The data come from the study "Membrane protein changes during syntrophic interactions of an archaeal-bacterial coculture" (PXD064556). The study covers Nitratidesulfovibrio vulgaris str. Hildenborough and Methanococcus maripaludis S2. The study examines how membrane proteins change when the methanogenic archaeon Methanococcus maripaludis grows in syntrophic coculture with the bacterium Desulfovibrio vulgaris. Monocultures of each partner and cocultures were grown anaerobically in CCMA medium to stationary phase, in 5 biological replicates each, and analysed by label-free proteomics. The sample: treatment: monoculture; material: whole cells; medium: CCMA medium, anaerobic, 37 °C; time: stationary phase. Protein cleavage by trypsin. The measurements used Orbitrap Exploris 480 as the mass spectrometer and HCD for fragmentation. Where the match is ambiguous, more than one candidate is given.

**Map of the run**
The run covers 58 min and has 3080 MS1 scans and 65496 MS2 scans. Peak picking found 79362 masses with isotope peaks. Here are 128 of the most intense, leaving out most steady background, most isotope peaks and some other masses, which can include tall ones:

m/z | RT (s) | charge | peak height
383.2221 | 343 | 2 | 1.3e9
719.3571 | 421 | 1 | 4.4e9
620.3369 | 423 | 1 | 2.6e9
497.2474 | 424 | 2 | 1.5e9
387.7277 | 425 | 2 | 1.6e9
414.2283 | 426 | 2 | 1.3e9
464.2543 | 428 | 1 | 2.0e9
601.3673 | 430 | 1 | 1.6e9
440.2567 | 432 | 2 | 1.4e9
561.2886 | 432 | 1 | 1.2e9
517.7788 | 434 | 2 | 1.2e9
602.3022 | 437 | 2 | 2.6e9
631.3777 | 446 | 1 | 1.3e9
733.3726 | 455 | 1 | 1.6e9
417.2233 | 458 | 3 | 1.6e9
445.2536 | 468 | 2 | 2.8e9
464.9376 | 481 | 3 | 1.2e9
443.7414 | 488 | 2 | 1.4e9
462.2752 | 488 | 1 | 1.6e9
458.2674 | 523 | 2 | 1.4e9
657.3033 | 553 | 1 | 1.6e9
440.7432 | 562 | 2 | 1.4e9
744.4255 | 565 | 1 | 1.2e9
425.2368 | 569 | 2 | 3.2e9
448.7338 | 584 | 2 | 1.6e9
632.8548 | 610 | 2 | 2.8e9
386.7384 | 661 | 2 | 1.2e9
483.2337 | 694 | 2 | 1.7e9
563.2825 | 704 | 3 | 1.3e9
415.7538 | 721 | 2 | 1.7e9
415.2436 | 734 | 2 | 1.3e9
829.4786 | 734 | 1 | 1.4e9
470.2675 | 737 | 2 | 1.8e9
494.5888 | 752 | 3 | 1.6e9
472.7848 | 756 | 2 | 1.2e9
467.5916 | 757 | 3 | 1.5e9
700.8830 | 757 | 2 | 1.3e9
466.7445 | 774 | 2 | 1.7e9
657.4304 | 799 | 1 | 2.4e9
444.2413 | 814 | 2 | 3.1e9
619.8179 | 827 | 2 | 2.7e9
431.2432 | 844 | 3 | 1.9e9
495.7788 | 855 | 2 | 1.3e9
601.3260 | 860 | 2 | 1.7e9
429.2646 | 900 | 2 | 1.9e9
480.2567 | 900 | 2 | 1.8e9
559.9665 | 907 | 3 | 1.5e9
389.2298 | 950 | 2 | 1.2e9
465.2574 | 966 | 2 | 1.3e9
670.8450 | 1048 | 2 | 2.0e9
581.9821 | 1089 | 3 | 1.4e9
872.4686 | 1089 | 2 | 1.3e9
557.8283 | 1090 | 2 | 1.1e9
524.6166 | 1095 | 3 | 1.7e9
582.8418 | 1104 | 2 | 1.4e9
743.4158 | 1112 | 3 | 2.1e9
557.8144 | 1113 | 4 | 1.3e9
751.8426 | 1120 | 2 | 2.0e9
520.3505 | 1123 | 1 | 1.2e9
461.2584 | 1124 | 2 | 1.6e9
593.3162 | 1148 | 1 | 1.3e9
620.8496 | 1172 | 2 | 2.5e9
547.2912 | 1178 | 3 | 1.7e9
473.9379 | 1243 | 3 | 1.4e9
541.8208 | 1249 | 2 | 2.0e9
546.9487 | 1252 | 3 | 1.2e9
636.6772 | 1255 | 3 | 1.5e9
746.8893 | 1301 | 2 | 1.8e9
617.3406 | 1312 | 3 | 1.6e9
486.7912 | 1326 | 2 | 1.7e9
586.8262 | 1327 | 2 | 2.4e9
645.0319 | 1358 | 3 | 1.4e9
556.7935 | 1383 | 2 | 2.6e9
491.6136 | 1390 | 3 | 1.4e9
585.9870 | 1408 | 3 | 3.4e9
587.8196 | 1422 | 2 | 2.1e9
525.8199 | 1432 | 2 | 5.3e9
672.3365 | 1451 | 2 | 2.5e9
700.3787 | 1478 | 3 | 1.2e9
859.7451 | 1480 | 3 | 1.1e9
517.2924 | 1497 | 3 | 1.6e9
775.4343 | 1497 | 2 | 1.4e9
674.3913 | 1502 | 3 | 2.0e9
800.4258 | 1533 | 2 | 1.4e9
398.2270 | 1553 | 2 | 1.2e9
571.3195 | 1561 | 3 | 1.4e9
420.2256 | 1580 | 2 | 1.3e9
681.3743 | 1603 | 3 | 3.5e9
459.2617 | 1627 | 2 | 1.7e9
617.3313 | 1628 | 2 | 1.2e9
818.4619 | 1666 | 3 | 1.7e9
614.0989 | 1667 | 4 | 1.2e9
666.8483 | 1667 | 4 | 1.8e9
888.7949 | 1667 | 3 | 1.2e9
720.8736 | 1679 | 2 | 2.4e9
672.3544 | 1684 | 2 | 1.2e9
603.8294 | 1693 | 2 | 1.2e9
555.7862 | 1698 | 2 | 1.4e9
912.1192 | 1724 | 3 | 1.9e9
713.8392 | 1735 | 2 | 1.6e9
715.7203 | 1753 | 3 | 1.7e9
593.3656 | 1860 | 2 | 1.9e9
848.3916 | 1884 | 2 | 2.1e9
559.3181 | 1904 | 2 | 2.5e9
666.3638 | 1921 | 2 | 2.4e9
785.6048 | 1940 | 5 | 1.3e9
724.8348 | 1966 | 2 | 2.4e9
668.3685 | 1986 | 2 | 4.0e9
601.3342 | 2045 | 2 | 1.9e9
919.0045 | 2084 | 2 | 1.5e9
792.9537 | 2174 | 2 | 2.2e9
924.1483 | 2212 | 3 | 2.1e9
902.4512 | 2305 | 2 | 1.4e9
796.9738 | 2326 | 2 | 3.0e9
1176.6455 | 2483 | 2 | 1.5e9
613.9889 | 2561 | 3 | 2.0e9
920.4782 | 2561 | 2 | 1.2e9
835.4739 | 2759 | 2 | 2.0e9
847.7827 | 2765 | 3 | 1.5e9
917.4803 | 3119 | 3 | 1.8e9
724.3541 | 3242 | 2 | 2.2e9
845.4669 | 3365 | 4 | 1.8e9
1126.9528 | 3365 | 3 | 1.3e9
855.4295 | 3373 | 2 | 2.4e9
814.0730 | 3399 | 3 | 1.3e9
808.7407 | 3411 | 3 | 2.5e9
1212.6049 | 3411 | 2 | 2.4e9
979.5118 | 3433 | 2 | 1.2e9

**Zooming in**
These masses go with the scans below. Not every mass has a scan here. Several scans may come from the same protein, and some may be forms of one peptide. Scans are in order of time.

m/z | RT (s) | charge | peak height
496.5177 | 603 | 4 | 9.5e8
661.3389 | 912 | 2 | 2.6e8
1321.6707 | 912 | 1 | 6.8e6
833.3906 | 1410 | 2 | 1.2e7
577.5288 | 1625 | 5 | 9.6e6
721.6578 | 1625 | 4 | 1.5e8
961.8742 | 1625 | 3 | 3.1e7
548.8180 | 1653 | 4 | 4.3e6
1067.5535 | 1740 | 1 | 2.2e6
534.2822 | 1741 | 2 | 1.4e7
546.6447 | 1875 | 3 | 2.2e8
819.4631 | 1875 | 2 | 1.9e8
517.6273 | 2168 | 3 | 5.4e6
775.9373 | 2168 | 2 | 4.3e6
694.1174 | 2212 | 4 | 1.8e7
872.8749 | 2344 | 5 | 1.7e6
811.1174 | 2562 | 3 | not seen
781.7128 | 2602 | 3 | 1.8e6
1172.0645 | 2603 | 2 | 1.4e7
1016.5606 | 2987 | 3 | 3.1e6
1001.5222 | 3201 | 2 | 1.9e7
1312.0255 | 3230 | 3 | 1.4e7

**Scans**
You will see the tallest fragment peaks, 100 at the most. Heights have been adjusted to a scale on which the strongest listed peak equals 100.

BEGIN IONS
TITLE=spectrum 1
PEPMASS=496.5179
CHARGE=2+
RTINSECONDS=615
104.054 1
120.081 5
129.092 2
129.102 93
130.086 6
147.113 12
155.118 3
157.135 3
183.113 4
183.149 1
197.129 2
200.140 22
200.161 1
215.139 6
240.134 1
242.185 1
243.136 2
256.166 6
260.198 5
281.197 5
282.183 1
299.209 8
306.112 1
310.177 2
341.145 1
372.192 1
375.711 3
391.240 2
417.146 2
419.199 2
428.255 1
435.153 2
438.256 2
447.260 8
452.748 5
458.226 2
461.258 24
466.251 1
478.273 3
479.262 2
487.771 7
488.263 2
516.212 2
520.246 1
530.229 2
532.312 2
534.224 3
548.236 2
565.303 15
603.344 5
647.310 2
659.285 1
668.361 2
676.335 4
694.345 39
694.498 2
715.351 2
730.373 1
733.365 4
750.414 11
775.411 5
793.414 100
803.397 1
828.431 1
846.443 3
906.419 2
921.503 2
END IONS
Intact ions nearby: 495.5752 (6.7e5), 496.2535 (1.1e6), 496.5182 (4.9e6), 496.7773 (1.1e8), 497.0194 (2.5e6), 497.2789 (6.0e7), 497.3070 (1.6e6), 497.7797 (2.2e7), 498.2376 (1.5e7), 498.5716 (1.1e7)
Proposed peptide: not identified
Some peaks fit a peptide that may have been co-isolated: AKVESSMLK/2 at m/z 496.78, with y(1) 147.113, b(2) 200.140, y(2) 260.198, b(3) 299.209, y(3) 391.240, y(4) 478.273, y(5) 565.303, y(6) 694.345, y(7) 793.414, b(8) 846.443, y(8) 921.503

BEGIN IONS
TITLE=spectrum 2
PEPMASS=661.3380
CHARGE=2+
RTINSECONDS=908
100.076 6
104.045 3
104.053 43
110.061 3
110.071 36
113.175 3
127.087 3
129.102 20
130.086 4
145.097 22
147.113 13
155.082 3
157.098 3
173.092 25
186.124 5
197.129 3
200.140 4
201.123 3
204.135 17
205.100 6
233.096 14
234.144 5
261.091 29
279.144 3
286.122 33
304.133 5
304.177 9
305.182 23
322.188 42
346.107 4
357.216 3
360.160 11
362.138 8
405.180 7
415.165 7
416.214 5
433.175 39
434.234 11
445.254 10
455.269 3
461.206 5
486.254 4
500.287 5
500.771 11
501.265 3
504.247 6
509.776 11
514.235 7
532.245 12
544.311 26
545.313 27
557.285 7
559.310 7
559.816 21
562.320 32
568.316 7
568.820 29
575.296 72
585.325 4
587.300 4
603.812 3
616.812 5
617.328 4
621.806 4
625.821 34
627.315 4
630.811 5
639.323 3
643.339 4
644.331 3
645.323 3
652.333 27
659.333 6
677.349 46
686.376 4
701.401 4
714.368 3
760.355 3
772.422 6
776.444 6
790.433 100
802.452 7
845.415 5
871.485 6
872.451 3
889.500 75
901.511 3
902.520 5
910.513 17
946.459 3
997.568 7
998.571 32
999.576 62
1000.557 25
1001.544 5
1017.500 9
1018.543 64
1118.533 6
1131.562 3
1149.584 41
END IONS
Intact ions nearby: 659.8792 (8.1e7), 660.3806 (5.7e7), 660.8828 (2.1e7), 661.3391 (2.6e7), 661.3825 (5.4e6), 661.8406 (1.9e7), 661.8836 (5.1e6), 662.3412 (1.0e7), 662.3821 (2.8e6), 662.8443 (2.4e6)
Proposed peptide: ATMEVLDKETGK (0.99)
Protein: S-adenosylmethionine synthase (mat, P0CW63)
Matched peaks:
* 104.053 = imm M
* 129.102 = y(1)-H2O
* 130.086 = y(1)-NH3
* 145.097 = a(2)
* 147.113 = y(1)
* 155.082 = b(2)-H2O
* 173.092 = b(2)
* 186.124 = y(2)-H2O
* 204.135 = y(2)
* 205.100 = TM-CO internal
* 233.096 = TM internal
* 261.091 = ME internal
* 286.122 = b(3)-H2O
* 304.133 = b(3)
* 305.182 = y(3)
* 357.216 = LDK internal
* 360.160 = MEV internal
* 362.138 = TME internal
* 405.180 = a(4)
* 415.165 = b(4)-H2O
* 416.214 = y(4)-H2O
* 433.175 = b(4)
* 445.254 = y(8)++
* 461.206 = TMEV internal
* 486.254 = LDKE internal
* 500.771 = y(9)-H2O++
* 501.265 = y(9)-NH3++
* 504.247 = a(5)
* 509.776 = y(9)++
* 514.235 = b(5)-H2O
* 532.245 = b(5)
* 544.311 = y(5)-H2O
* 562.320 = y(5)
* 575.296 = y(10)++
* 616.812 = y(11)-H2O++
* 625.821 = y(11)++
* 627.315 = b(6)-H2O
* 645.323 = b(6)
* 652.333 = p-H2O++
* 659.333 = y(6)-H2O
* 677.349 = y(6)
* 760.355 = b(7)
* 772.422 = y(7)-H2O
* 790.433 = y(7)
* 871.485 = y(8)-H2O
* 889.500 = y(8)
* 1017.500 = b(9)
* 1018.543 = y(9)
* 1118.533 = b(10)
* 1149.584 = y(10)

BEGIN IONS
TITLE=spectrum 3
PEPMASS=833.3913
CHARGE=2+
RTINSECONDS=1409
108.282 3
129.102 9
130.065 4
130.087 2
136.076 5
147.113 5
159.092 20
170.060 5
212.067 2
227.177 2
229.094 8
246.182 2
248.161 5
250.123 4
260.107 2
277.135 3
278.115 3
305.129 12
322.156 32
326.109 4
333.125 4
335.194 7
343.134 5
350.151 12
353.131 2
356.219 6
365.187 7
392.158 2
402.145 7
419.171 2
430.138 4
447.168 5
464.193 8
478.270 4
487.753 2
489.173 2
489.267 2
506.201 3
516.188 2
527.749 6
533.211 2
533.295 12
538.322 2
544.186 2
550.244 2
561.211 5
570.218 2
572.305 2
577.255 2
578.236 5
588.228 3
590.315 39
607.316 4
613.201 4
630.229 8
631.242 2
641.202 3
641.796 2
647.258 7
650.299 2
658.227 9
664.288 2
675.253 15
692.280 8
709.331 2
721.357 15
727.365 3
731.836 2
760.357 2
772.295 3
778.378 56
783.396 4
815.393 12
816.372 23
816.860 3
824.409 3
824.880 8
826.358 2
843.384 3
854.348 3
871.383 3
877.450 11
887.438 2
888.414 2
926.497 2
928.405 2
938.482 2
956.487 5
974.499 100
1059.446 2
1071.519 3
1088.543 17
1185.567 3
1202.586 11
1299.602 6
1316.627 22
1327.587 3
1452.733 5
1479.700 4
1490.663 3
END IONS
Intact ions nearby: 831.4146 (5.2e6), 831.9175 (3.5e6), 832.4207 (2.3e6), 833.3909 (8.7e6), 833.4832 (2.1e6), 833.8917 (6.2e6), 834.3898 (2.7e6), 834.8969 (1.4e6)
Proposed peptide: WYNNNPVGMGPTSTK (0.99)
Protein: ADP-ribosylglycohydrolase (DraG) homolog (MMP0622, Q6LZK5)
Matched peaks:
* 129.102 = y(1)-H2O
* 130.087 = y(1)-NH3
* 136.076 = imm Y
* 147.113 = y(1)
* 159.092 = imm W
* 229.094 = NN internal
* 248.161 = y(2)
* 278.115 = YN internal
* 322.156 = a(2)
* 335.194 = y(3)
* 343.134 = NNN internal
* 350.151 = b(2)
* 392.158 = YNN internal
* 447.168 = b(3)-NH3
* 464.193 = b(3)
* 487.753 = y(10)++
* 506.201 = YNNN internal
* 533.295 = y(5)
* 550.244 = a(4)
* 561.211 = b(4)-NH3
* 572.305 = y(6)-H2O
* 578.236 = b(4)
* 590.315 = y(6)
* 650.299 = y(13)-NH3++
* 664.288 = a(5)
* 675.253 = b(5)-NH3
* 692.280 = b(5)
* 721.357 = y(7)
* 731.836 = y(14)-NH3++
* 778.378 = y(8)
* 824.880 = p-NH3++
* 871.383 = b(7)-NH3
* 877.450 = y(9)
* 928.405 = b(8)-NH3
* 956.487 = y(10)-H2O
* 974.499 = y(10)
* 1059.446 = b(9)-NH3
* 1071.519 = y(11)-NH3
* 1088.543 = y(11)
* 1185.567 = y(12)-NH3
* 1202.586 = y(12)
* 1299.602 = y(13)-NH3
* 1316.627 = y(13)
* 1479.700 = y(14)

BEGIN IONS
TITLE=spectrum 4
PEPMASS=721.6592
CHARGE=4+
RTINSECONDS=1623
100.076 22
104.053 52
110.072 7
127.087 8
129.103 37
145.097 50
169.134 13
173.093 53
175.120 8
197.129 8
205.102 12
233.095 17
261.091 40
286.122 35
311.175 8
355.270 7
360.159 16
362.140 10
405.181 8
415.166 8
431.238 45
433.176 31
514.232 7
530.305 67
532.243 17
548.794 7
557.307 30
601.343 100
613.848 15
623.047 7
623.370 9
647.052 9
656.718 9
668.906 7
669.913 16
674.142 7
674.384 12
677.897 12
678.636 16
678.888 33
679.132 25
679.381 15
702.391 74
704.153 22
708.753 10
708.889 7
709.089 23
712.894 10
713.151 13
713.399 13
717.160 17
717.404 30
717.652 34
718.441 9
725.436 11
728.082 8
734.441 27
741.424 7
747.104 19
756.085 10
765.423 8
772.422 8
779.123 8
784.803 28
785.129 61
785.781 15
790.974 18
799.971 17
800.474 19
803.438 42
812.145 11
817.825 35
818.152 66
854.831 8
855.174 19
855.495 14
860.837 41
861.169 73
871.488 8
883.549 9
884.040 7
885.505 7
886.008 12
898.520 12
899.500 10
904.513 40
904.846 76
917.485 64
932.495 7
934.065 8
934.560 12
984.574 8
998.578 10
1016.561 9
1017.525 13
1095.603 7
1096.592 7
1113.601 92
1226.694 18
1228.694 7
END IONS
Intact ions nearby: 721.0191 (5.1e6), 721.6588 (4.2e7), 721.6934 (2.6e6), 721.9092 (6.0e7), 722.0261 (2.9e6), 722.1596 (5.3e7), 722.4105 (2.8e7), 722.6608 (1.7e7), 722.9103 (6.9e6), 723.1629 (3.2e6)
Relative to scan 2, this peptide measures about 1561.95 Da heavier. The peaks in common include scan 2's b(2), b(4) and b(5).
Proposed peptide: ATMEVLDKETGKIIKLPVNTTAVNAAR (0.99)
Protein: S-adenosylmethionine synthase (mat, P0CW63)
Matched peaks:
* 104.053 = imm M
* 145.097 = a(2)
* 169.134 = PV-CO internal
* 173.093 = b(2)
* 175.120 = y(1)
* 197.129 = PV internal
* 205.102 = TM-CO internal
* 233.095 = TM internal
* 261.091 = ME internal
* 286.122 = b(3)-H2O
* 311.175 = PVN internal
* 355.270 = KII internal
* 360.159 = MEV internal
* 362.140 = TME internal
* 405.181 = a(4)
* 415.166 = b(4)-H2O
* 431.238 = y(4)
* 433.176 = b(4)
* 514.232 = b(5)-H2O
* 530.305 = y(5)
* 532.243 = b(5)
* 548.794 = y(11)-NH3++
* 557.307 = y(11)++
* 601.343 = y(6)
* 613.848 = y(12)++
* 623.047 = y(18)+++
* 677.897 = y(13)++
* 678.636 = y(25)++++
* 678.888 = y(25)++++ 13C
* 679.132 = y(25)++++ 13C2
* 679.381 = y(25)++++ 13C3
* 702.391 = y(7)
* 708.753 = y(20)+++
* 709.089 = y(20)+++ 13C
* 717.160 = p-H2O++++
* 717.404 = p-NH3++++
* 717.652 = p-NH3++++ 13C
* 725.436 = y(14)-H2O++
* 728.082 = b(20)+++
* 734.441 = y(14)++
* 747.104 = y(21)+++
* 765.423 = b(14)++
* 784.803 = y(22)+++
* 790.974 = y(15)++
* 803.438 = y(8)
* 817.825 = y(23)+++
* 860.837 = y(24)+++
* 861.169 = y(24)+++ 13C
* 883.549 = y(17)++
* 886.008 = b(16)++
* 904.513 = y(25)+++
* 904.846 = y(25)+++ 13C
* 917.485 = y(9)
* 934.065 = y(18)++
* 934.560 = y(18)++ 13C
* 998.578 = y(19)++
* 1016.561 = y(10)
* 1095.603 = y(11)-H2O
* 1096.592 = y(11)-NH3
* 1113.601 = y(11)
* 1226.694 = y(12)

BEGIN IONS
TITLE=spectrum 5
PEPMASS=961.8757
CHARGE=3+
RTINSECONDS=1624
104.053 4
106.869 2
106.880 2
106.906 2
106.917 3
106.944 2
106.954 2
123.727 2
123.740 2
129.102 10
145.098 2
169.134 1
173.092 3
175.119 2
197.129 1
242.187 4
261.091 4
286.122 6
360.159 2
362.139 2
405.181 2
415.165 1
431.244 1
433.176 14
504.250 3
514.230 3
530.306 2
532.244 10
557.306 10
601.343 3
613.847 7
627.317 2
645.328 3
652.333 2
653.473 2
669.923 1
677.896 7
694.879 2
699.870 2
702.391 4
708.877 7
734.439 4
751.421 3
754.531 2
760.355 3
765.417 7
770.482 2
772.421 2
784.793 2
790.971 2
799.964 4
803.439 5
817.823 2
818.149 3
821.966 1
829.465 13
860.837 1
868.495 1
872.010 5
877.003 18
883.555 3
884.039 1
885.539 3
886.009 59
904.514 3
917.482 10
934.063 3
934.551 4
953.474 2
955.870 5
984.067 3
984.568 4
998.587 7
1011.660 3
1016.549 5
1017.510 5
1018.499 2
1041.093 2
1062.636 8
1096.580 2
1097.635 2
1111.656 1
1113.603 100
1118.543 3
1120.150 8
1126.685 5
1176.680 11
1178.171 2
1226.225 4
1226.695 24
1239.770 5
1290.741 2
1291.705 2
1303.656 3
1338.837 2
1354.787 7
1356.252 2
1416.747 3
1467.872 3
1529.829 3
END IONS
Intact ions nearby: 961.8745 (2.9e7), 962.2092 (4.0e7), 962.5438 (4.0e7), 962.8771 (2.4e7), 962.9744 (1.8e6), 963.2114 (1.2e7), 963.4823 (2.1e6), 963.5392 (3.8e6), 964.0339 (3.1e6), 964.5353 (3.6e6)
The same neutral mass as scan 4, at another charge and at about the same time. Recurring here: that scan's y(12), y(12)++, y(13)++, y(14)++, y(15)++, y(18)++, y(19)++ and y(25)+++.
Proposed peptide: ATMEVLDKETGKIIKLPVNTTAVNAAR (0.99)
Protein: S-adenosylmethionine synthase (mat, P0CW63)
Matched peaks:
* 104.053 = imm M
* 145.098 = a(2)
* 169.134 = PV-CO internal
* 173.092 = b(2)
* 175.119 = y(1)
* 197.129 = PV internal
* 242.187 = KI internal
* 261.091 = ME internal
* 286.122 = b(3)-H2O
* 360.159 = MEV internal
* 362.139 = TME internal
* 405.181 = a(4)
* 415.165 = b(4)-H2O
* 433.176 = b(4)
* 504.250 = a(5)
* 514.230 = b(5)-H2O
* 530.306 = y(5)
* 532.244 = b(5)
* 557.306 = y(11)++
* 601.343 = y(6)
* 613.847 = y(12)++
* 627.317 = b(6)-H2O
* 645.328 = b(6)
* 652.333 = b(12)++
* 677.896 = y(13)++
* 699.870 = b(13)-H2O++
* 702.391 = y(7)
* 708.877 = b(13)++
* 734.439 = y(14)++
* 760.355 = b(7)
* 765.417 = b(14)++
* 790.971 = y(15)++
* 803.439 = y(8)
* 829.465 = b(15)++
* 877.003 = b(16)-H2O++
* 886.009 = b(16)++
* 904.514 = y(25)+++
* 917.482 = y(9)
* 934.063 = y(18)++
* 955.870 = p-H2O+++
* 984.067 = b(18)++
* 984.568 = b(18)++ 13C
* 998.587 = y(19)++
* 1016.549 = y(10)
* 1041.093 = b(19)++
* 1062.636 = y(20)++
* 1096.580 = y(11)-NH3
* 1113.603 = y(11)
* 1118.543 = b(10)
* 1120.150 = y(21)++
* 1176.680 = y(22)++
* 1226.225 = y(23)++
* 1226.695 = y(12)
* 1290.741 = y(24)++
* 1303.656 = b(12)
* 1354.787 = y(13)
* 1356.252 = y(25)++
* 1416.747 = b(13)
* 1467.872 = y(14)
* 1529.829 = b(14)

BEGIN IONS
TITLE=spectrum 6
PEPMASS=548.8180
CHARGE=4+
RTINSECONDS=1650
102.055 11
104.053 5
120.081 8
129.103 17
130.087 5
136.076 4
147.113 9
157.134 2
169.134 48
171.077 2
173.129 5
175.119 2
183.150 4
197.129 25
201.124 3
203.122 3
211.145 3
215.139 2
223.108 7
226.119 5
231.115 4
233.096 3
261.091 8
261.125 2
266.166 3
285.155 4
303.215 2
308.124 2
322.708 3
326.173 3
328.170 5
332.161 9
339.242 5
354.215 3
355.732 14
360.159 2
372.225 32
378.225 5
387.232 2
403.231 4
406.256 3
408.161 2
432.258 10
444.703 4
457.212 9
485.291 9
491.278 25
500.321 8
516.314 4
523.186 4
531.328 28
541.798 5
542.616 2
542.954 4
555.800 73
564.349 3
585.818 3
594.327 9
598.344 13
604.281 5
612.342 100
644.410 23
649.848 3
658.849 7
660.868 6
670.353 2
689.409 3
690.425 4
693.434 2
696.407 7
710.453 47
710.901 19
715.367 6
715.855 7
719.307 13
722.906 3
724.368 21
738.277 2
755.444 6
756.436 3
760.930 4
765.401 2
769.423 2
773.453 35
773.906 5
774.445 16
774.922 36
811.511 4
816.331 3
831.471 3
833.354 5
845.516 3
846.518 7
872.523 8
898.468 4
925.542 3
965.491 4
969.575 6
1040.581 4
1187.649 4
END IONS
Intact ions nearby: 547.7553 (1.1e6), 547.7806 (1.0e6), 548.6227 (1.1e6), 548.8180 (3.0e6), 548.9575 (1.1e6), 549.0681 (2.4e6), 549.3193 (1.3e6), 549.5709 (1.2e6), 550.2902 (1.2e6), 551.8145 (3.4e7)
Proposed peptide: RLERTPIDEIPVEIVERK (0.99)
Protein: S-adenosylmethionine synthase (mat, P0CW63)
Matched peaks:
* 102.055 = imm E
* 129.103 = y(1)-H2O
* 130.087 = y(1)-NH3
* 147.113 = y(1)
* 169.134 = PV-CO internal
* 183.150 = PI-CO internal
* 197.129 = PV internal
* 211.145 = PI internal
* 266.166 = y(4)++
* 303.215 = y(2)
* 322.708 = y(5)++
* 326.173 = PID internal
* 378.225 = y(6)-H2O++
* 387.232 = y(6)++
* 432.258 = y(3)
* 485.291 = y(8)++
* 491.278 = b(8)++
* 531.328 = y(4)
* 555.800 = b(9)++
* 612.342 = b(10)++
* 644.410 = y(5)
* 660.868 = b(11)++
* 755.444 = y(6)-H2O
* 773.453 = y(6)
* 774.922 = b(13)++
* 831.471 = b(14)++
* 872.523 = y(7)
* 969.575 = y(8)

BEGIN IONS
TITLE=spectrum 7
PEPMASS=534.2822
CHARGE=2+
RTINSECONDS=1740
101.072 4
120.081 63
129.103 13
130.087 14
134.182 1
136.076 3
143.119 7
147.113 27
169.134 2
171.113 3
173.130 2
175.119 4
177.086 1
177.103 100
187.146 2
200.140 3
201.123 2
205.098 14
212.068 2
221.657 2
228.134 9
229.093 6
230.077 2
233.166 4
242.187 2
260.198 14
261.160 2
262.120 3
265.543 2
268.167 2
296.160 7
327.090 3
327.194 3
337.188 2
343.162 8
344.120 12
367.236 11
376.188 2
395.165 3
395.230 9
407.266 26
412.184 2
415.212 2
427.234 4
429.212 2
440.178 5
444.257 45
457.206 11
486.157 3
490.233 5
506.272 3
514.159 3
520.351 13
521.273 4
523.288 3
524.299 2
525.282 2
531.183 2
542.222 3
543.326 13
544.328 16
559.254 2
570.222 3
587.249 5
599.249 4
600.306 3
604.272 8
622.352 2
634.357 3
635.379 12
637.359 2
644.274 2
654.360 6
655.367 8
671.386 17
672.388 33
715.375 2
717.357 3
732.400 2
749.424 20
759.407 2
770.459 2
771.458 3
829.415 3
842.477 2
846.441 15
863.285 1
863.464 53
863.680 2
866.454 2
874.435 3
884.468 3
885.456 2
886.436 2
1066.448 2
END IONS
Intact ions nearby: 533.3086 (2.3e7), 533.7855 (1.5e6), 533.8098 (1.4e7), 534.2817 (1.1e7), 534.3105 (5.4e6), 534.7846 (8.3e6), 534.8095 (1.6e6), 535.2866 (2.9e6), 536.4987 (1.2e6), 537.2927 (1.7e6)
Proposed peptide: GFNNDIFIK (0.99)
Protein: ADP-ribosylglycohydrolase (DraG) homolog (MMP0622, Q6LZK5)
Matched peaks:
* 120.081 = imm F
* 129.103 = y(1)-H2O
* 130.087 = y(1)-NH3
* 147.113 = y(1)
* 177.103 = a(2)
* 205.098 = b(2)
* 229.093 = NN internal
* 230.077 = ND internal
* 233.166 = IF-CO internal
* 242.187 = y(2)-H2O
* 260.198 = y(2)
* 261.160 = IF internal
* 262.120 = FN internal
* 343.162 = NDI internal
* 344.120 = NND internal
* 376.188 = DIF internal
* 407.266 = y(3)
* 457.206 = NNDI internal
* 490.233 = NDIF internal
* 520.351 = y(4)
* 531.183 = b(5)-NH3
* 635.379 = y(5)
* 644.274 = b(6)-NH3
* 732.400 = y(6)-NH3
* 749.424 = y(6)
* 846.441 = y(7)-NH3
* 863.464 = y(7)

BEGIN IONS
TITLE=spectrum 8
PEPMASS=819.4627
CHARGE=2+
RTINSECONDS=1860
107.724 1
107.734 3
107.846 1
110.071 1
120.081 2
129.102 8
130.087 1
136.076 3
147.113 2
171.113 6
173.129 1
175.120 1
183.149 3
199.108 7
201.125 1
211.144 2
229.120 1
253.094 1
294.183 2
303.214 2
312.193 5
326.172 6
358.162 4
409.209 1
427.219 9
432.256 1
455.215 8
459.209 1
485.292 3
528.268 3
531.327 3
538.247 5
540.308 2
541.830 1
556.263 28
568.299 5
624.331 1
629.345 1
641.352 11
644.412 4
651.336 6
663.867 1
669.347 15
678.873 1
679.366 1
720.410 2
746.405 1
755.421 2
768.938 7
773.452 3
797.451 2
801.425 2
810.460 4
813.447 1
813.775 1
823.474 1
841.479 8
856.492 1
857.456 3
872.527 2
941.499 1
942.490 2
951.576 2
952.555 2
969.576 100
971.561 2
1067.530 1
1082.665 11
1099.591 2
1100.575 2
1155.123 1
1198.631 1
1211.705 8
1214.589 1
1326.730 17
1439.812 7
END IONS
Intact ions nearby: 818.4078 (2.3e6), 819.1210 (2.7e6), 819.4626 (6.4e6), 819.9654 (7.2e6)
Compared with scan 6, this peptide measures about 554.33 Da lighter. The peaks in common include that scan's y(2), y(3), y(4), y(5), y(6), y(7), y(8) and y(8)++.
Proposed peptide: TPIDEIPVEIVERK (0.99)
Protein: S-adenosylmethionine synthase (mat, P0CW63)
Matched peaks:
* 129.102 = y(1)-H2O
* 130.087 = y(1)-NH3
* 147.113 = y(1)
* 171.113 = a(2)
* 183.149 = PI-CO internal
* 199.108 = b(2)
* 201.125 = ID-CO internal
* 211.144 = PI internal
* 229.120 = ID internal
* 294.183 = b(3)-H2O
* 303.214 = y(2)
* 312.193 = b(3)
* 326.172 = PID internal
* 358.162 = IDE internal
* 409.209 = b(4)-H2O
* 427.219 = b(4)
* 432.256 = y(3)
* 455.215 = PIDE internal
* 485.292 = y(8)++
* 528.268 = a(5)
* 531.327 = y(4)
* 538.247 = b(5)-H2O
* 541.830 = y(9)++
* 556.263 = b(5)
* 568.299 = PIDEI internal
* 641.352 = a(6)
* 644.412 = y(5)
* 651.336 = b(6)-H2O
* 663.867 = y(11)++
* 669.347 = b(6)
* 720.410 = y(12)++
* 746.405 = b(13)++
* 768.938 = y(13)++
* 773.452 = y(6)
* 810.460 = p-H2O++
* 872.527 = y(7)
* 952.555 = y(8)-NH3
* 969.576 = y(8)
* 1082.665 = y(9)
* 1211.705 = y(10)
* 1326.730 = y(11)
* 1439.812 = y(12)

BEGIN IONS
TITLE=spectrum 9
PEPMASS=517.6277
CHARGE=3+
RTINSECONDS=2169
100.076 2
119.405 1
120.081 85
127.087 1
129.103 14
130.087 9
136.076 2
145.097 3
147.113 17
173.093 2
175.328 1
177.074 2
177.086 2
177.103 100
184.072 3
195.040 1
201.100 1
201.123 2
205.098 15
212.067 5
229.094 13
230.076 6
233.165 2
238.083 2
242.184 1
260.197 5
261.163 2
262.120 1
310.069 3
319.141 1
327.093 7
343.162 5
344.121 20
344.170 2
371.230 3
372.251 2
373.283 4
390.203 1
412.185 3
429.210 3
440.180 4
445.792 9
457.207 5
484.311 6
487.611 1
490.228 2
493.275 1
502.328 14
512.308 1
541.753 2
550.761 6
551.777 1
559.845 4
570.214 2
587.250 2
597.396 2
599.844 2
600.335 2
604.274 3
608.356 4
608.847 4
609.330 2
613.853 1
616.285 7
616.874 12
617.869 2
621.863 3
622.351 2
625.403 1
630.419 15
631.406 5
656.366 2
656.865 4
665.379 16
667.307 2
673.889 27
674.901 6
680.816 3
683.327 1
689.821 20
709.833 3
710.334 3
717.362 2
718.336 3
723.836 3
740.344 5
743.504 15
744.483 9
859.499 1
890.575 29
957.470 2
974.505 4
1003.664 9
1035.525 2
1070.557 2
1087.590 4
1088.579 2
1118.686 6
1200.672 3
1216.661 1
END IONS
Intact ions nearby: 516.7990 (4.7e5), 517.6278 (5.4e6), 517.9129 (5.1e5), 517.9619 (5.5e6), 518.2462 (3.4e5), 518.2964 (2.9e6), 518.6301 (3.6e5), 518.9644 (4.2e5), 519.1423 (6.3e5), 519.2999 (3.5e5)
Against scan 7, the neutral mass is about 483.31 Da heavier. Recurring here: scan 7's b(2), y(1) and y(2). Shifted by that mass: scan 7's y(3) to 890.575 (y(7) here), y(4) to 1003.664 (y(8) here), y(5) to 1118.686 (y(9) here).
Proposed peptide: GFNNDIFIKELIK (0.99)
Protein: ADP-ribosylglycohydrolase (DraG) homolog (MMP0622, Q6LZK5)
Matched peaks:
* 120.081 = imm F
* 129.103 = y(1)-H2O
* 130.087 = y(1)-NH3
* 147.113 = y(1)
* 177.103 = a(2)
* 201.100 = NN-CO internal
* 205.098 = b(2)
* 229.094 = NN internal
* 230.076 = ND internal
* 260.197 = y(2)
* 262.120 = FN internal
* 319.141 = b(3)
* 343.162 = NDI internal
* 344.121 = NND internal
* 371.230 = IKE internal
* 372.251 = y(6)++
* 373.283 = y(3)
* 445.792 = y(7)++
* 457.207 = NNDI internal
* 484.311 = y(4)-H2O
* 490.228 = NDIF internal
* 502.328 = y(4)
* 559.845 = y(9)++
* 608.356 = y(10)-NH3++
* 616.874 = y(10)++
* 630.419 = y(5)
* 665.379 = y(11)-NH3++
* 673.889 = y(11)++
* 743.504 = y(6)
* 890.575 = y(7)
* 1003.664 = y(8)
* 1118.686 = y(9)

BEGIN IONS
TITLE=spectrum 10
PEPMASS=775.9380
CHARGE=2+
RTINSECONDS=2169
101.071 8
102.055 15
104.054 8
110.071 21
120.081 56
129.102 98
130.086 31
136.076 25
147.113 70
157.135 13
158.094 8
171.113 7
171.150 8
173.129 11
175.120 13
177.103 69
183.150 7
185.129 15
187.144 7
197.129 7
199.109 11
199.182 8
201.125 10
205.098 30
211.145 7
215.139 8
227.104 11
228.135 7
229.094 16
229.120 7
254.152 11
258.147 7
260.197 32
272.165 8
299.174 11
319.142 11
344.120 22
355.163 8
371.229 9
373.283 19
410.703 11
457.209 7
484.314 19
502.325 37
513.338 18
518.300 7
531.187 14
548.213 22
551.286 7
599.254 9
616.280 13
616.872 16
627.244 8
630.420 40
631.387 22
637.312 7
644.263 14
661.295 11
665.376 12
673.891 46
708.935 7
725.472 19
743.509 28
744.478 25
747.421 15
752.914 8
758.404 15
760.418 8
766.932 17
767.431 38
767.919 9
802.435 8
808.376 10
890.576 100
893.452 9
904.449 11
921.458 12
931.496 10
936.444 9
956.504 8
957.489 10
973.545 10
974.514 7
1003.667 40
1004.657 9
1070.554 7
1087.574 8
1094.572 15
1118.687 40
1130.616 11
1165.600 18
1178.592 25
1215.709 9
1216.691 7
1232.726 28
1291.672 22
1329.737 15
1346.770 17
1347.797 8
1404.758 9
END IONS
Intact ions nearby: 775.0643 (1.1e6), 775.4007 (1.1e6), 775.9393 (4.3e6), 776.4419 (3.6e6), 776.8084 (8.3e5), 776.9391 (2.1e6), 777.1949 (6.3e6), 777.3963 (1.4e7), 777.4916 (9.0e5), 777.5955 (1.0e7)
Same neutral mass as scan 9, at another charge and at about the same time. Shared peaks include that scan's y(4), y(5), y(6), y(7), y(8), y(9), y(10)++ and y(11)++.
Proposed peptide: GFNNDIFIKELIK (0.99)
Protein: ADP-ribosylglycohydrolase (DraG) homolog (MMP0622, Q6LZK5)
Matched peaks:
* 102.055 = imm E
* 120.081 = imm F
* 129.102 = y(1)-H2O
* 130.086 = y(1)-NH3
* 147.113 = y(1)
* 177.103 = a(2)
* 201.125 = DI-CO internal
* 205.098 = b(2)
* 229.094 = NN internal
* 229.120 = DI internal
* 258.147 = KE internal
* 260.197 = y(2)
* 319.142 = b(3)
* 344.120 = NND internal
* 371.229 = IKE internal
* 373.283 = y(3)
* 457.209 = NNDI internal
* 484.314 = y(4)-H2O
* 502.325 = y(4)
* 518.300 = FIKE internal
* 531.187 = b(5)-NH3
* 548.213 = b(5)
* 616.872 = y(10)++
* 630.420 = y(5)
* 644.263 = b(6)-NH3
* 661.295 = b(6)
* 665.376 = y(11)-NH3++
* 673.891 = y(11)++
* 743.509 = y(6)
* 747.421 = y(12)++
* 766.932 = p-H2O++
* 767.431 = p-NH3++
* 808.376 = b(7)
* 890.576 = y(7)
* 893.452 = a(8)
* 921.458 = b(8)
* 1003.667 = y(8)
* 1118.687 = y(9)
* 1178.592 = b(10)
* 1215.709 = y(10)-NH3
* 1232.726 = y(10)
* 1291.672 = b(11)
* 1329.737 = y(11)-NH3
* 1346.770 = y(11)
* 1404.758 = b(12)

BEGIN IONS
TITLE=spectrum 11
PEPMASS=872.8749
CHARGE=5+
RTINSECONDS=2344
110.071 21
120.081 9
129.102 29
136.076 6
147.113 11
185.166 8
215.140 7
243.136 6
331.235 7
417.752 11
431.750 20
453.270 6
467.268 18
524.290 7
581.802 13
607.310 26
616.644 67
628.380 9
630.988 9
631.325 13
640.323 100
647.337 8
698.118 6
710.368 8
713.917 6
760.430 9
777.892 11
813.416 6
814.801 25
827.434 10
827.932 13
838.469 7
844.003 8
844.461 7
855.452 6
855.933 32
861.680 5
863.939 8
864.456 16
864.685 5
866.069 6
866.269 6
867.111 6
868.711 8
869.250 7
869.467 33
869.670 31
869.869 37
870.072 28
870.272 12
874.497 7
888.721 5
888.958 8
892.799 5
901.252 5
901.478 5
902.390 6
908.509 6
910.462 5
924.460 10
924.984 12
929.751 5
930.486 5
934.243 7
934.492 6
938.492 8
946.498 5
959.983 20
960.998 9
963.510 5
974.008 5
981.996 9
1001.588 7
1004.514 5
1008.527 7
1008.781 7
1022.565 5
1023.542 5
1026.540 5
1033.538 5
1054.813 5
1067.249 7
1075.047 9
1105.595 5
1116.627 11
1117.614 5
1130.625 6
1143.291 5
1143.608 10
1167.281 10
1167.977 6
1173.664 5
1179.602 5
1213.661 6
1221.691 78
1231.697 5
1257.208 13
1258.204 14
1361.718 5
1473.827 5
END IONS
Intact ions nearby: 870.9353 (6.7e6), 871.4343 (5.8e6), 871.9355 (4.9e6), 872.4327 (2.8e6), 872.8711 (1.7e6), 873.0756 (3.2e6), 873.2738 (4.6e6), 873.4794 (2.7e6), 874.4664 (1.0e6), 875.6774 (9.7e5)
Proposed peptide: QRTEIPHANDTSFGVGHAPLSTTEKIVLETEKLLNSDALK (0.90)
Protein: a variant or close relative of S-adenosylmethionine synthase (mat, P0CW63)
Matched peaks:
* 110.071 = imm H
* 120.081 = imm F
* 129.102 = y(1)-H2O
* 147.113 = y(1)
* 331.235 = y(3)
* 647.337 = y(6)
* 710.368 = b(20)+++
* 760.430 = y(7)
* 814.801 = y(22)+++
* 838.469 = y(23)+++
* 869.250 = p-H2O^5
* 869.467 = p-NH3^5
* 869.670 = p-NH3^5 13C
* 869.869 = p-NH3^5 13C2
* 870.072 = p-NH3^5 13C3
* 924.460 = b(17)++
* 1001.588 = y(9)
* 1022.565 = y(18)++
* 1116.627 = y(20)++
* 1130.625 = y(10)
* 1143.291 = y(32)+++
* 1213.661 = y(11)-H2O
* 1221.691 = y(22)++
* 1231.697 = y(11)
* 1257.208 = y(23)++
* 1473.827 = y(13)

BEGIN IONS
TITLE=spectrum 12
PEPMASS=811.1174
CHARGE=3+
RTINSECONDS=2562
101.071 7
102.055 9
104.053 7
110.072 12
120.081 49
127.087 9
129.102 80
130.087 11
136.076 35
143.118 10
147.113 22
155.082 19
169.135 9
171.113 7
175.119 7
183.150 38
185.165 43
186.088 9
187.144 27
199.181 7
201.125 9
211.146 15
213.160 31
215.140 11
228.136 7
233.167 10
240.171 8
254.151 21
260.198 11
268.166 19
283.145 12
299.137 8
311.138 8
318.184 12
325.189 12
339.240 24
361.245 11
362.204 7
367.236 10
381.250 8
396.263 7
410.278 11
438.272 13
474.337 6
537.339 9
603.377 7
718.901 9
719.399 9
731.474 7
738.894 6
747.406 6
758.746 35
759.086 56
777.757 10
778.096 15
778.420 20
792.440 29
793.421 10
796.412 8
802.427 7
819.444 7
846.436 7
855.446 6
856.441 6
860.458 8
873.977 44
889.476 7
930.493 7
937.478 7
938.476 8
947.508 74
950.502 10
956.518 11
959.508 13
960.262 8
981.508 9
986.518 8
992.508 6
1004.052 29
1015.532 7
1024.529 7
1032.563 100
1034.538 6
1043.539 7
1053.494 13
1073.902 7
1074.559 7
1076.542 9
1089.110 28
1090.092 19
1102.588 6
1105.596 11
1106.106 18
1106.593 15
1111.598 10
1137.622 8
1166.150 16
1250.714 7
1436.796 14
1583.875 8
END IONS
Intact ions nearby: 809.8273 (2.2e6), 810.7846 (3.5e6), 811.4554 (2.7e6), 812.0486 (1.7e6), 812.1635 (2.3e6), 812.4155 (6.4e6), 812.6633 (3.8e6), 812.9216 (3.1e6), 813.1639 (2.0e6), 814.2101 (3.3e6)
Proposed peptide: VGPLGLFYFGEYDKLKEITIK isolated at M+1 (0.99)
Protein: ADP-ribosylglycohydrolase (DraG) homolog (MMP0622, Q6LZK5)
Matched peaks:
* 102.055 = imm E
* 120.081 = imm F
* 127.087 = GP-CO internal
* 129.102 = a(2)
* 130.087 = y(1)-NH3
* 136.076 = imm Y
* 143.118 = LG-CO internal
* 147.113 = y(1)
* 155.082 = GP internal
* 171.113 = LG internal
* 183.150 = PL-CO internal
* 187.144 = IT-CO internal
* 211.146 = PL internal
* 215.140 = IT internal
* 254.151 = b(3)
* 260.198 = y(2)
* 268.166 = GPL internal
* 283.145 = FY-CO internal
* 311.138 = FY internal
* 318.184 = GLF internal
* 325.189 = GPLG internal
* 339.240 = a(4)
* 361.245 = y(3)
* 367.236 = b(4)
* 381.250 = PLGL internal
* 474.337 = y(4)
* 537.339 = b(6)
* 603.377 = y(5)
* 718.901 = y(12)++
* 719.399 = y(12)++ 13C
* 731.474 = y(6)
* 792.440 = y(13)++
* 873.977 = y(14)++
* 947.508 = y(15)++
* 1004.052 = y(16)++
* 1032.563 = y(17)++
* 1089.110 = y(18)++
* 1137.622 = y(19)++
* 1166.150 = y(20)++
* 1250.714 = y(10)
* 1436.796 = y(12)
* 1583.875 = y(13)

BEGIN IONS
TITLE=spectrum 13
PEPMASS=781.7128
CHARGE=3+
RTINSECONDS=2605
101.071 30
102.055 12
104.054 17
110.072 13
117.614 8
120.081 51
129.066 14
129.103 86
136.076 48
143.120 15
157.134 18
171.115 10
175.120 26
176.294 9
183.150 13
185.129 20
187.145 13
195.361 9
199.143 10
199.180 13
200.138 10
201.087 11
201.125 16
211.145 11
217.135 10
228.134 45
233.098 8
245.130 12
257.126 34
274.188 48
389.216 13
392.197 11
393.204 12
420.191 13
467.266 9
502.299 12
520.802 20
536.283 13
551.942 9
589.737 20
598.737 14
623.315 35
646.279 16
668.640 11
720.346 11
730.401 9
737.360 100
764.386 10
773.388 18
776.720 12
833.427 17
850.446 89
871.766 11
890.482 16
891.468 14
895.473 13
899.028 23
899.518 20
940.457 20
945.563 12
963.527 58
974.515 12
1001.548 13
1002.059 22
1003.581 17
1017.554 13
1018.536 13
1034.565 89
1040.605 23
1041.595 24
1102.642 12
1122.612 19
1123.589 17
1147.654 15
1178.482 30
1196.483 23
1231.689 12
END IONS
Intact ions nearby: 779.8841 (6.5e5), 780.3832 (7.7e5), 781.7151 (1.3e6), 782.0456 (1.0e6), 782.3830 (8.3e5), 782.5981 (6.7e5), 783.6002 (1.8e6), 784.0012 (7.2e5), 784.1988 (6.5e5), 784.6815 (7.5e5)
Proposed peptide: AGQYTDDTDQTIAILNSFDVR (0.99)
Protein: ADP-ribosylglycohydrolase (DraG) homolog (MMP0622, Q6LZK5)
Matched peaks:
* 101.071 = a(2)
* 120.081 = imm F
* 129.066 = b(2)
* 136.076 = imm Y
* 157.134 = IA-CO internal
* 175.120 = y(1)
* 185.129 = IA internal
* 200.138 = LN-CO internal
* 228.134 = LN internal
* 257.126 = b(3)
* 274.188 = y(2)
* 389.216 = y(3)
* 392.197 = a(4)
* 420.191 = b(4)
* 536.283 = y(4)
* 623.315 = y(5)
* 737.360 = y(6)
* 833.427 = y(7)-NH3
* 850.446 = y(7)
* 963.527 = y(8)
* 1017.554 = y(9)-NH3
* 1034.565 = y(9)
* 1147.654 = y(10)
* 1178.482 = b(11)-H2O
* 1196.483 = b(11)
* 1231.689 = y(11)-NH3

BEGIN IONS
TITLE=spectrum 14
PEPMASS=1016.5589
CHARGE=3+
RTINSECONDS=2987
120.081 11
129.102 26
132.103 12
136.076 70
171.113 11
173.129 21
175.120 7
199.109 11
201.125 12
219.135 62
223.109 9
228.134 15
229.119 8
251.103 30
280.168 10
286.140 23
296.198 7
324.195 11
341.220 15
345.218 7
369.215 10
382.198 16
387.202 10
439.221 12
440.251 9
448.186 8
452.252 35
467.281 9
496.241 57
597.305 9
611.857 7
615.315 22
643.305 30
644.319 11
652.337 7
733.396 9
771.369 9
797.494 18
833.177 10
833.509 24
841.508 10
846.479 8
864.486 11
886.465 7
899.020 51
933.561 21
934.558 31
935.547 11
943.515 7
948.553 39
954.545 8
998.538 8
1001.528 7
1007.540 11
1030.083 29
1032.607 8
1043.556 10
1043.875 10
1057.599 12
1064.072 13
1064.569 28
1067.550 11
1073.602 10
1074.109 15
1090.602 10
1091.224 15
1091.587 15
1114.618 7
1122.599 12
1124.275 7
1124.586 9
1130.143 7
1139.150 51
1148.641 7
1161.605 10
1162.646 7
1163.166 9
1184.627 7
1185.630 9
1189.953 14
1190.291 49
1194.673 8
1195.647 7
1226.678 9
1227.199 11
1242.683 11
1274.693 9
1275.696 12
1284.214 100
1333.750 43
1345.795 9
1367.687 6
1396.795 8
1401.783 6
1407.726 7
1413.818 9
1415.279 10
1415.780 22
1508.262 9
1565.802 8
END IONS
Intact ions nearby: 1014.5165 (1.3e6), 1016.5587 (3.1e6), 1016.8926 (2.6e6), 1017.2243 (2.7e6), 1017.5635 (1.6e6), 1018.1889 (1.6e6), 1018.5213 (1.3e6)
Proposed peptide: unknown

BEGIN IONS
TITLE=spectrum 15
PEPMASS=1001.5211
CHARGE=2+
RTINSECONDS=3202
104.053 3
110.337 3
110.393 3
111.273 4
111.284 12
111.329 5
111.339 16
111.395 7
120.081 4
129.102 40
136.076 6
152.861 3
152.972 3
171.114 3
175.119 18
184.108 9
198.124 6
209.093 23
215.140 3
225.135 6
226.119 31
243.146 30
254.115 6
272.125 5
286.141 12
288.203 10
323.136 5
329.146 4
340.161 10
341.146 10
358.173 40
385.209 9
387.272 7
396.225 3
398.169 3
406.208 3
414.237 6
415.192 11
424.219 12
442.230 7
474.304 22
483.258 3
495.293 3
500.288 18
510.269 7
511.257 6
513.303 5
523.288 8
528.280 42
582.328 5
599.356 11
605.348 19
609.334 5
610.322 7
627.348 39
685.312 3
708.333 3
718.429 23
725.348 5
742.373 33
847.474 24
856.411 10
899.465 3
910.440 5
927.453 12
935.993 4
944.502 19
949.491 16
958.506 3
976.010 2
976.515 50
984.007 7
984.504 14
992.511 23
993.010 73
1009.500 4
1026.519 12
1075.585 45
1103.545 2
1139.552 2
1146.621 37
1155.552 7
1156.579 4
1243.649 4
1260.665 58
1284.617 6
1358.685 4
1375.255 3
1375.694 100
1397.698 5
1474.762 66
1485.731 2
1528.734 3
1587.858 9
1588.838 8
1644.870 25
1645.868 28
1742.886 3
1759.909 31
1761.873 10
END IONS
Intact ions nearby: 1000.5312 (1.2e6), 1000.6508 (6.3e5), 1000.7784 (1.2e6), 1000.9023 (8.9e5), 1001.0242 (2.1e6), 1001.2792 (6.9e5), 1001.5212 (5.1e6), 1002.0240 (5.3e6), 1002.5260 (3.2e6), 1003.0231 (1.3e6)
Proposed peptide: unknown

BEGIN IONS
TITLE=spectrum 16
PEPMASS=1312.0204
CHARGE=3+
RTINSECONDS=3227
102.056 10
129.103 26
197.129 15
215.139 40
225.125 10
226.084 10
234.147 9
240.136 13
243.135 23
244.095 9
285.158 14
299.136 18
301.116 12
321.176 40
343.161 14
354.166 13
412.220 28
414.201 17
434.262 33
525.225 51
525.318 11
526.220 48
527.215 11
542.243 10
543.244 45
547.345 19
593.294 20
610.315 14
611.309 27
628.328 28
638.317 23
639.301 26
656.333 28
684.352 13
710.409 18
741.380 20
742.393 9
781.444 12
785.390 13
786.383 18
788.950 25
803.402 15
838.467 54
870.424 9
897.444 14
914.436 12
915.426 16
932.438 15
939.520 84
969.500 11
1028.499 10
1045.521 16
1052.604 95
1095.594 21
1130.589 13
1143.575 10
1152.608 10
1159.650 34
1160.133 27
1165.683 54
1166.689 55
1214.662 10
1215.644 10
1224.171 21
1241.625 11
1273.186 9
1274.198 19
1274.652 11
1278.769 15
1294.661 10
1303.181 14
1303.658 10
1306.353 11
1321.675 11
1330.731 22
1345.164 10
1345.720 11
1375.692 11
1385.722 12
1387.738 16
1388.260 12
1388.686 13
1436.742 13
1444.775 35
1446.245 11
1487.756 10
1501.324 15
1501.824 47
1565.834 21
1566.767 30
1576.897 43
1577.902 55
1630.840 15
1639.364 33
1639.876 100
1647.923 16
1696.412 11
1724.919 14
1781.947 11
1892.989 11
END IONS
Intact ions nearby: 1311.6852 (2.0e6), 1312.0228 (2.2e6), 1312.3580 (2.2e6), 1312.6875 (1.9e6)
Proposed peptide: none found
Some peaks fit a peptide that may have been co-isolated: ELENGIFEINDLVEKPTVEDAPSNLIITGAYLLSSK/3 at m/z 1311.36, with y(2) 234.147, b(2) 243.135, y(3) 321.176, y(4) 434.262, b(5) 543.244, y(5) 547.345, y(6) 710.409, y(7) 781.444, y(8) 838.467, b(8) 932.438, y(9) 939.520, b(9) 1045.521, y(10) 1052.604, y(11) 1165.683, y(12) 1278.769, y(15) 1576.897, y(16) 1647.923

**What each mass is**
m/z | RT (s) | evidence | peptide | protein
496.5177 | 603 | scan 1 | unknown | -
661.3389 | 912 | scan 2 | ATMEVLDKETGK | mat
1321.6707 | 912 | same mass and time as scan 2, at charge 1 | ATMEVLDKETGK | mat
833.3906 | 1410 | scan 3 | WYNNNPVGMGPTSTK | ADP-ribosylglycohydrolase (DraG) homolog (Q6LZK5)
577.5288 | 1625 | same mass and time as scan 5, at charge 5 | ATMEVLDKETGKIIKLPVNTTAVNAAR | mat
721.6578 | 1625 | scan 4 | ATMEVLDKETGKIIKLPVNTTAVNAAR | mat
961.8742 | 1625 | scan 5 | ATMEVLDKETGKIIKLPVNTTAVNAAR | mat
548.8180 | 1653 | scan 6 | RLERTPIDEIPVEIVERK | mat
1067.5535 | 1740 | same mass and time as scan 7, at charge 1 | GFNNDIFIK | ADP-ribosylglycohydrolase (DraG) homolog (Q6LZK5)
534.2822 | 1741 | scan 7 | GFNNDIFIK | ADP-ribosylglycohydrolase (DraG) homolog (Q6LZK5)
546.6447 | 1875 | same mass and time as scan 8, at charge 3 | TPIDEIPVEIVERK | mat
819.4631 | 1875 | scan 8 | TPIDEIPVEIVERK | mat
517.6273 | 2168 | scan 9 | GFNNDIFIKELIK | ADP-ribosylglycohydrolase (DraG) homolog (Q6LZK5)
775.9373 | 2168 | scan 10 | GFNNDIFIKELIK | ADP-ribosylglycohydrolase (DraG) homolog (Q6LZK5)
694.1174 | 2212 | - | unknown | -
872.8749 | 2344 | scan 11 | QRTEIPHANDTSFGVGHAPLSTTEKIVLETEKLLNSDALK | a variant or close relative of mat
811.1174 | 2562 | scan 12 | VGPLGLFYFGEYDKLKEITIK isolated at M+1 | ADP-ribosylglycohydrolase (DraG) homolog (Q6LZK5)
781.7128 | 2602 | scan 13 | AGQYTDDTDQTIAILNSFDVR | ADP-ribosylglycohydrolase (DraG) homolog (Q6LZK5)
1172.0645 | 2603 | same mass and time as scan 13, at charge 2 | AGQYTDDTDQTIAILNSFDVR | ADP-ribosylglycohydrolase (DraG) homolog (Q6LZK5)
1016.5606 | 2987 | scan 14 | unknown | -
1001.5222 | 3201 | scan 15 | unknown | -
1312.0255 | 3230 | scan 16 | unknown | -

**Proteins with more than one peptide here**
- Scans 2, 4, 5, 6, 8 and 11: 5 peptides of S-adenosylmethionine synthase (mat, P0CW63) or of its close relatives.
- Scans 3, 7, 9, 10, 12 and 13: 5 peptides of ADP-ribosylglycohydrolase (DraG) homolog (MMP0622, Q6LZK5). These scans cover residues 56-104 and 128-148 of its 302 residues.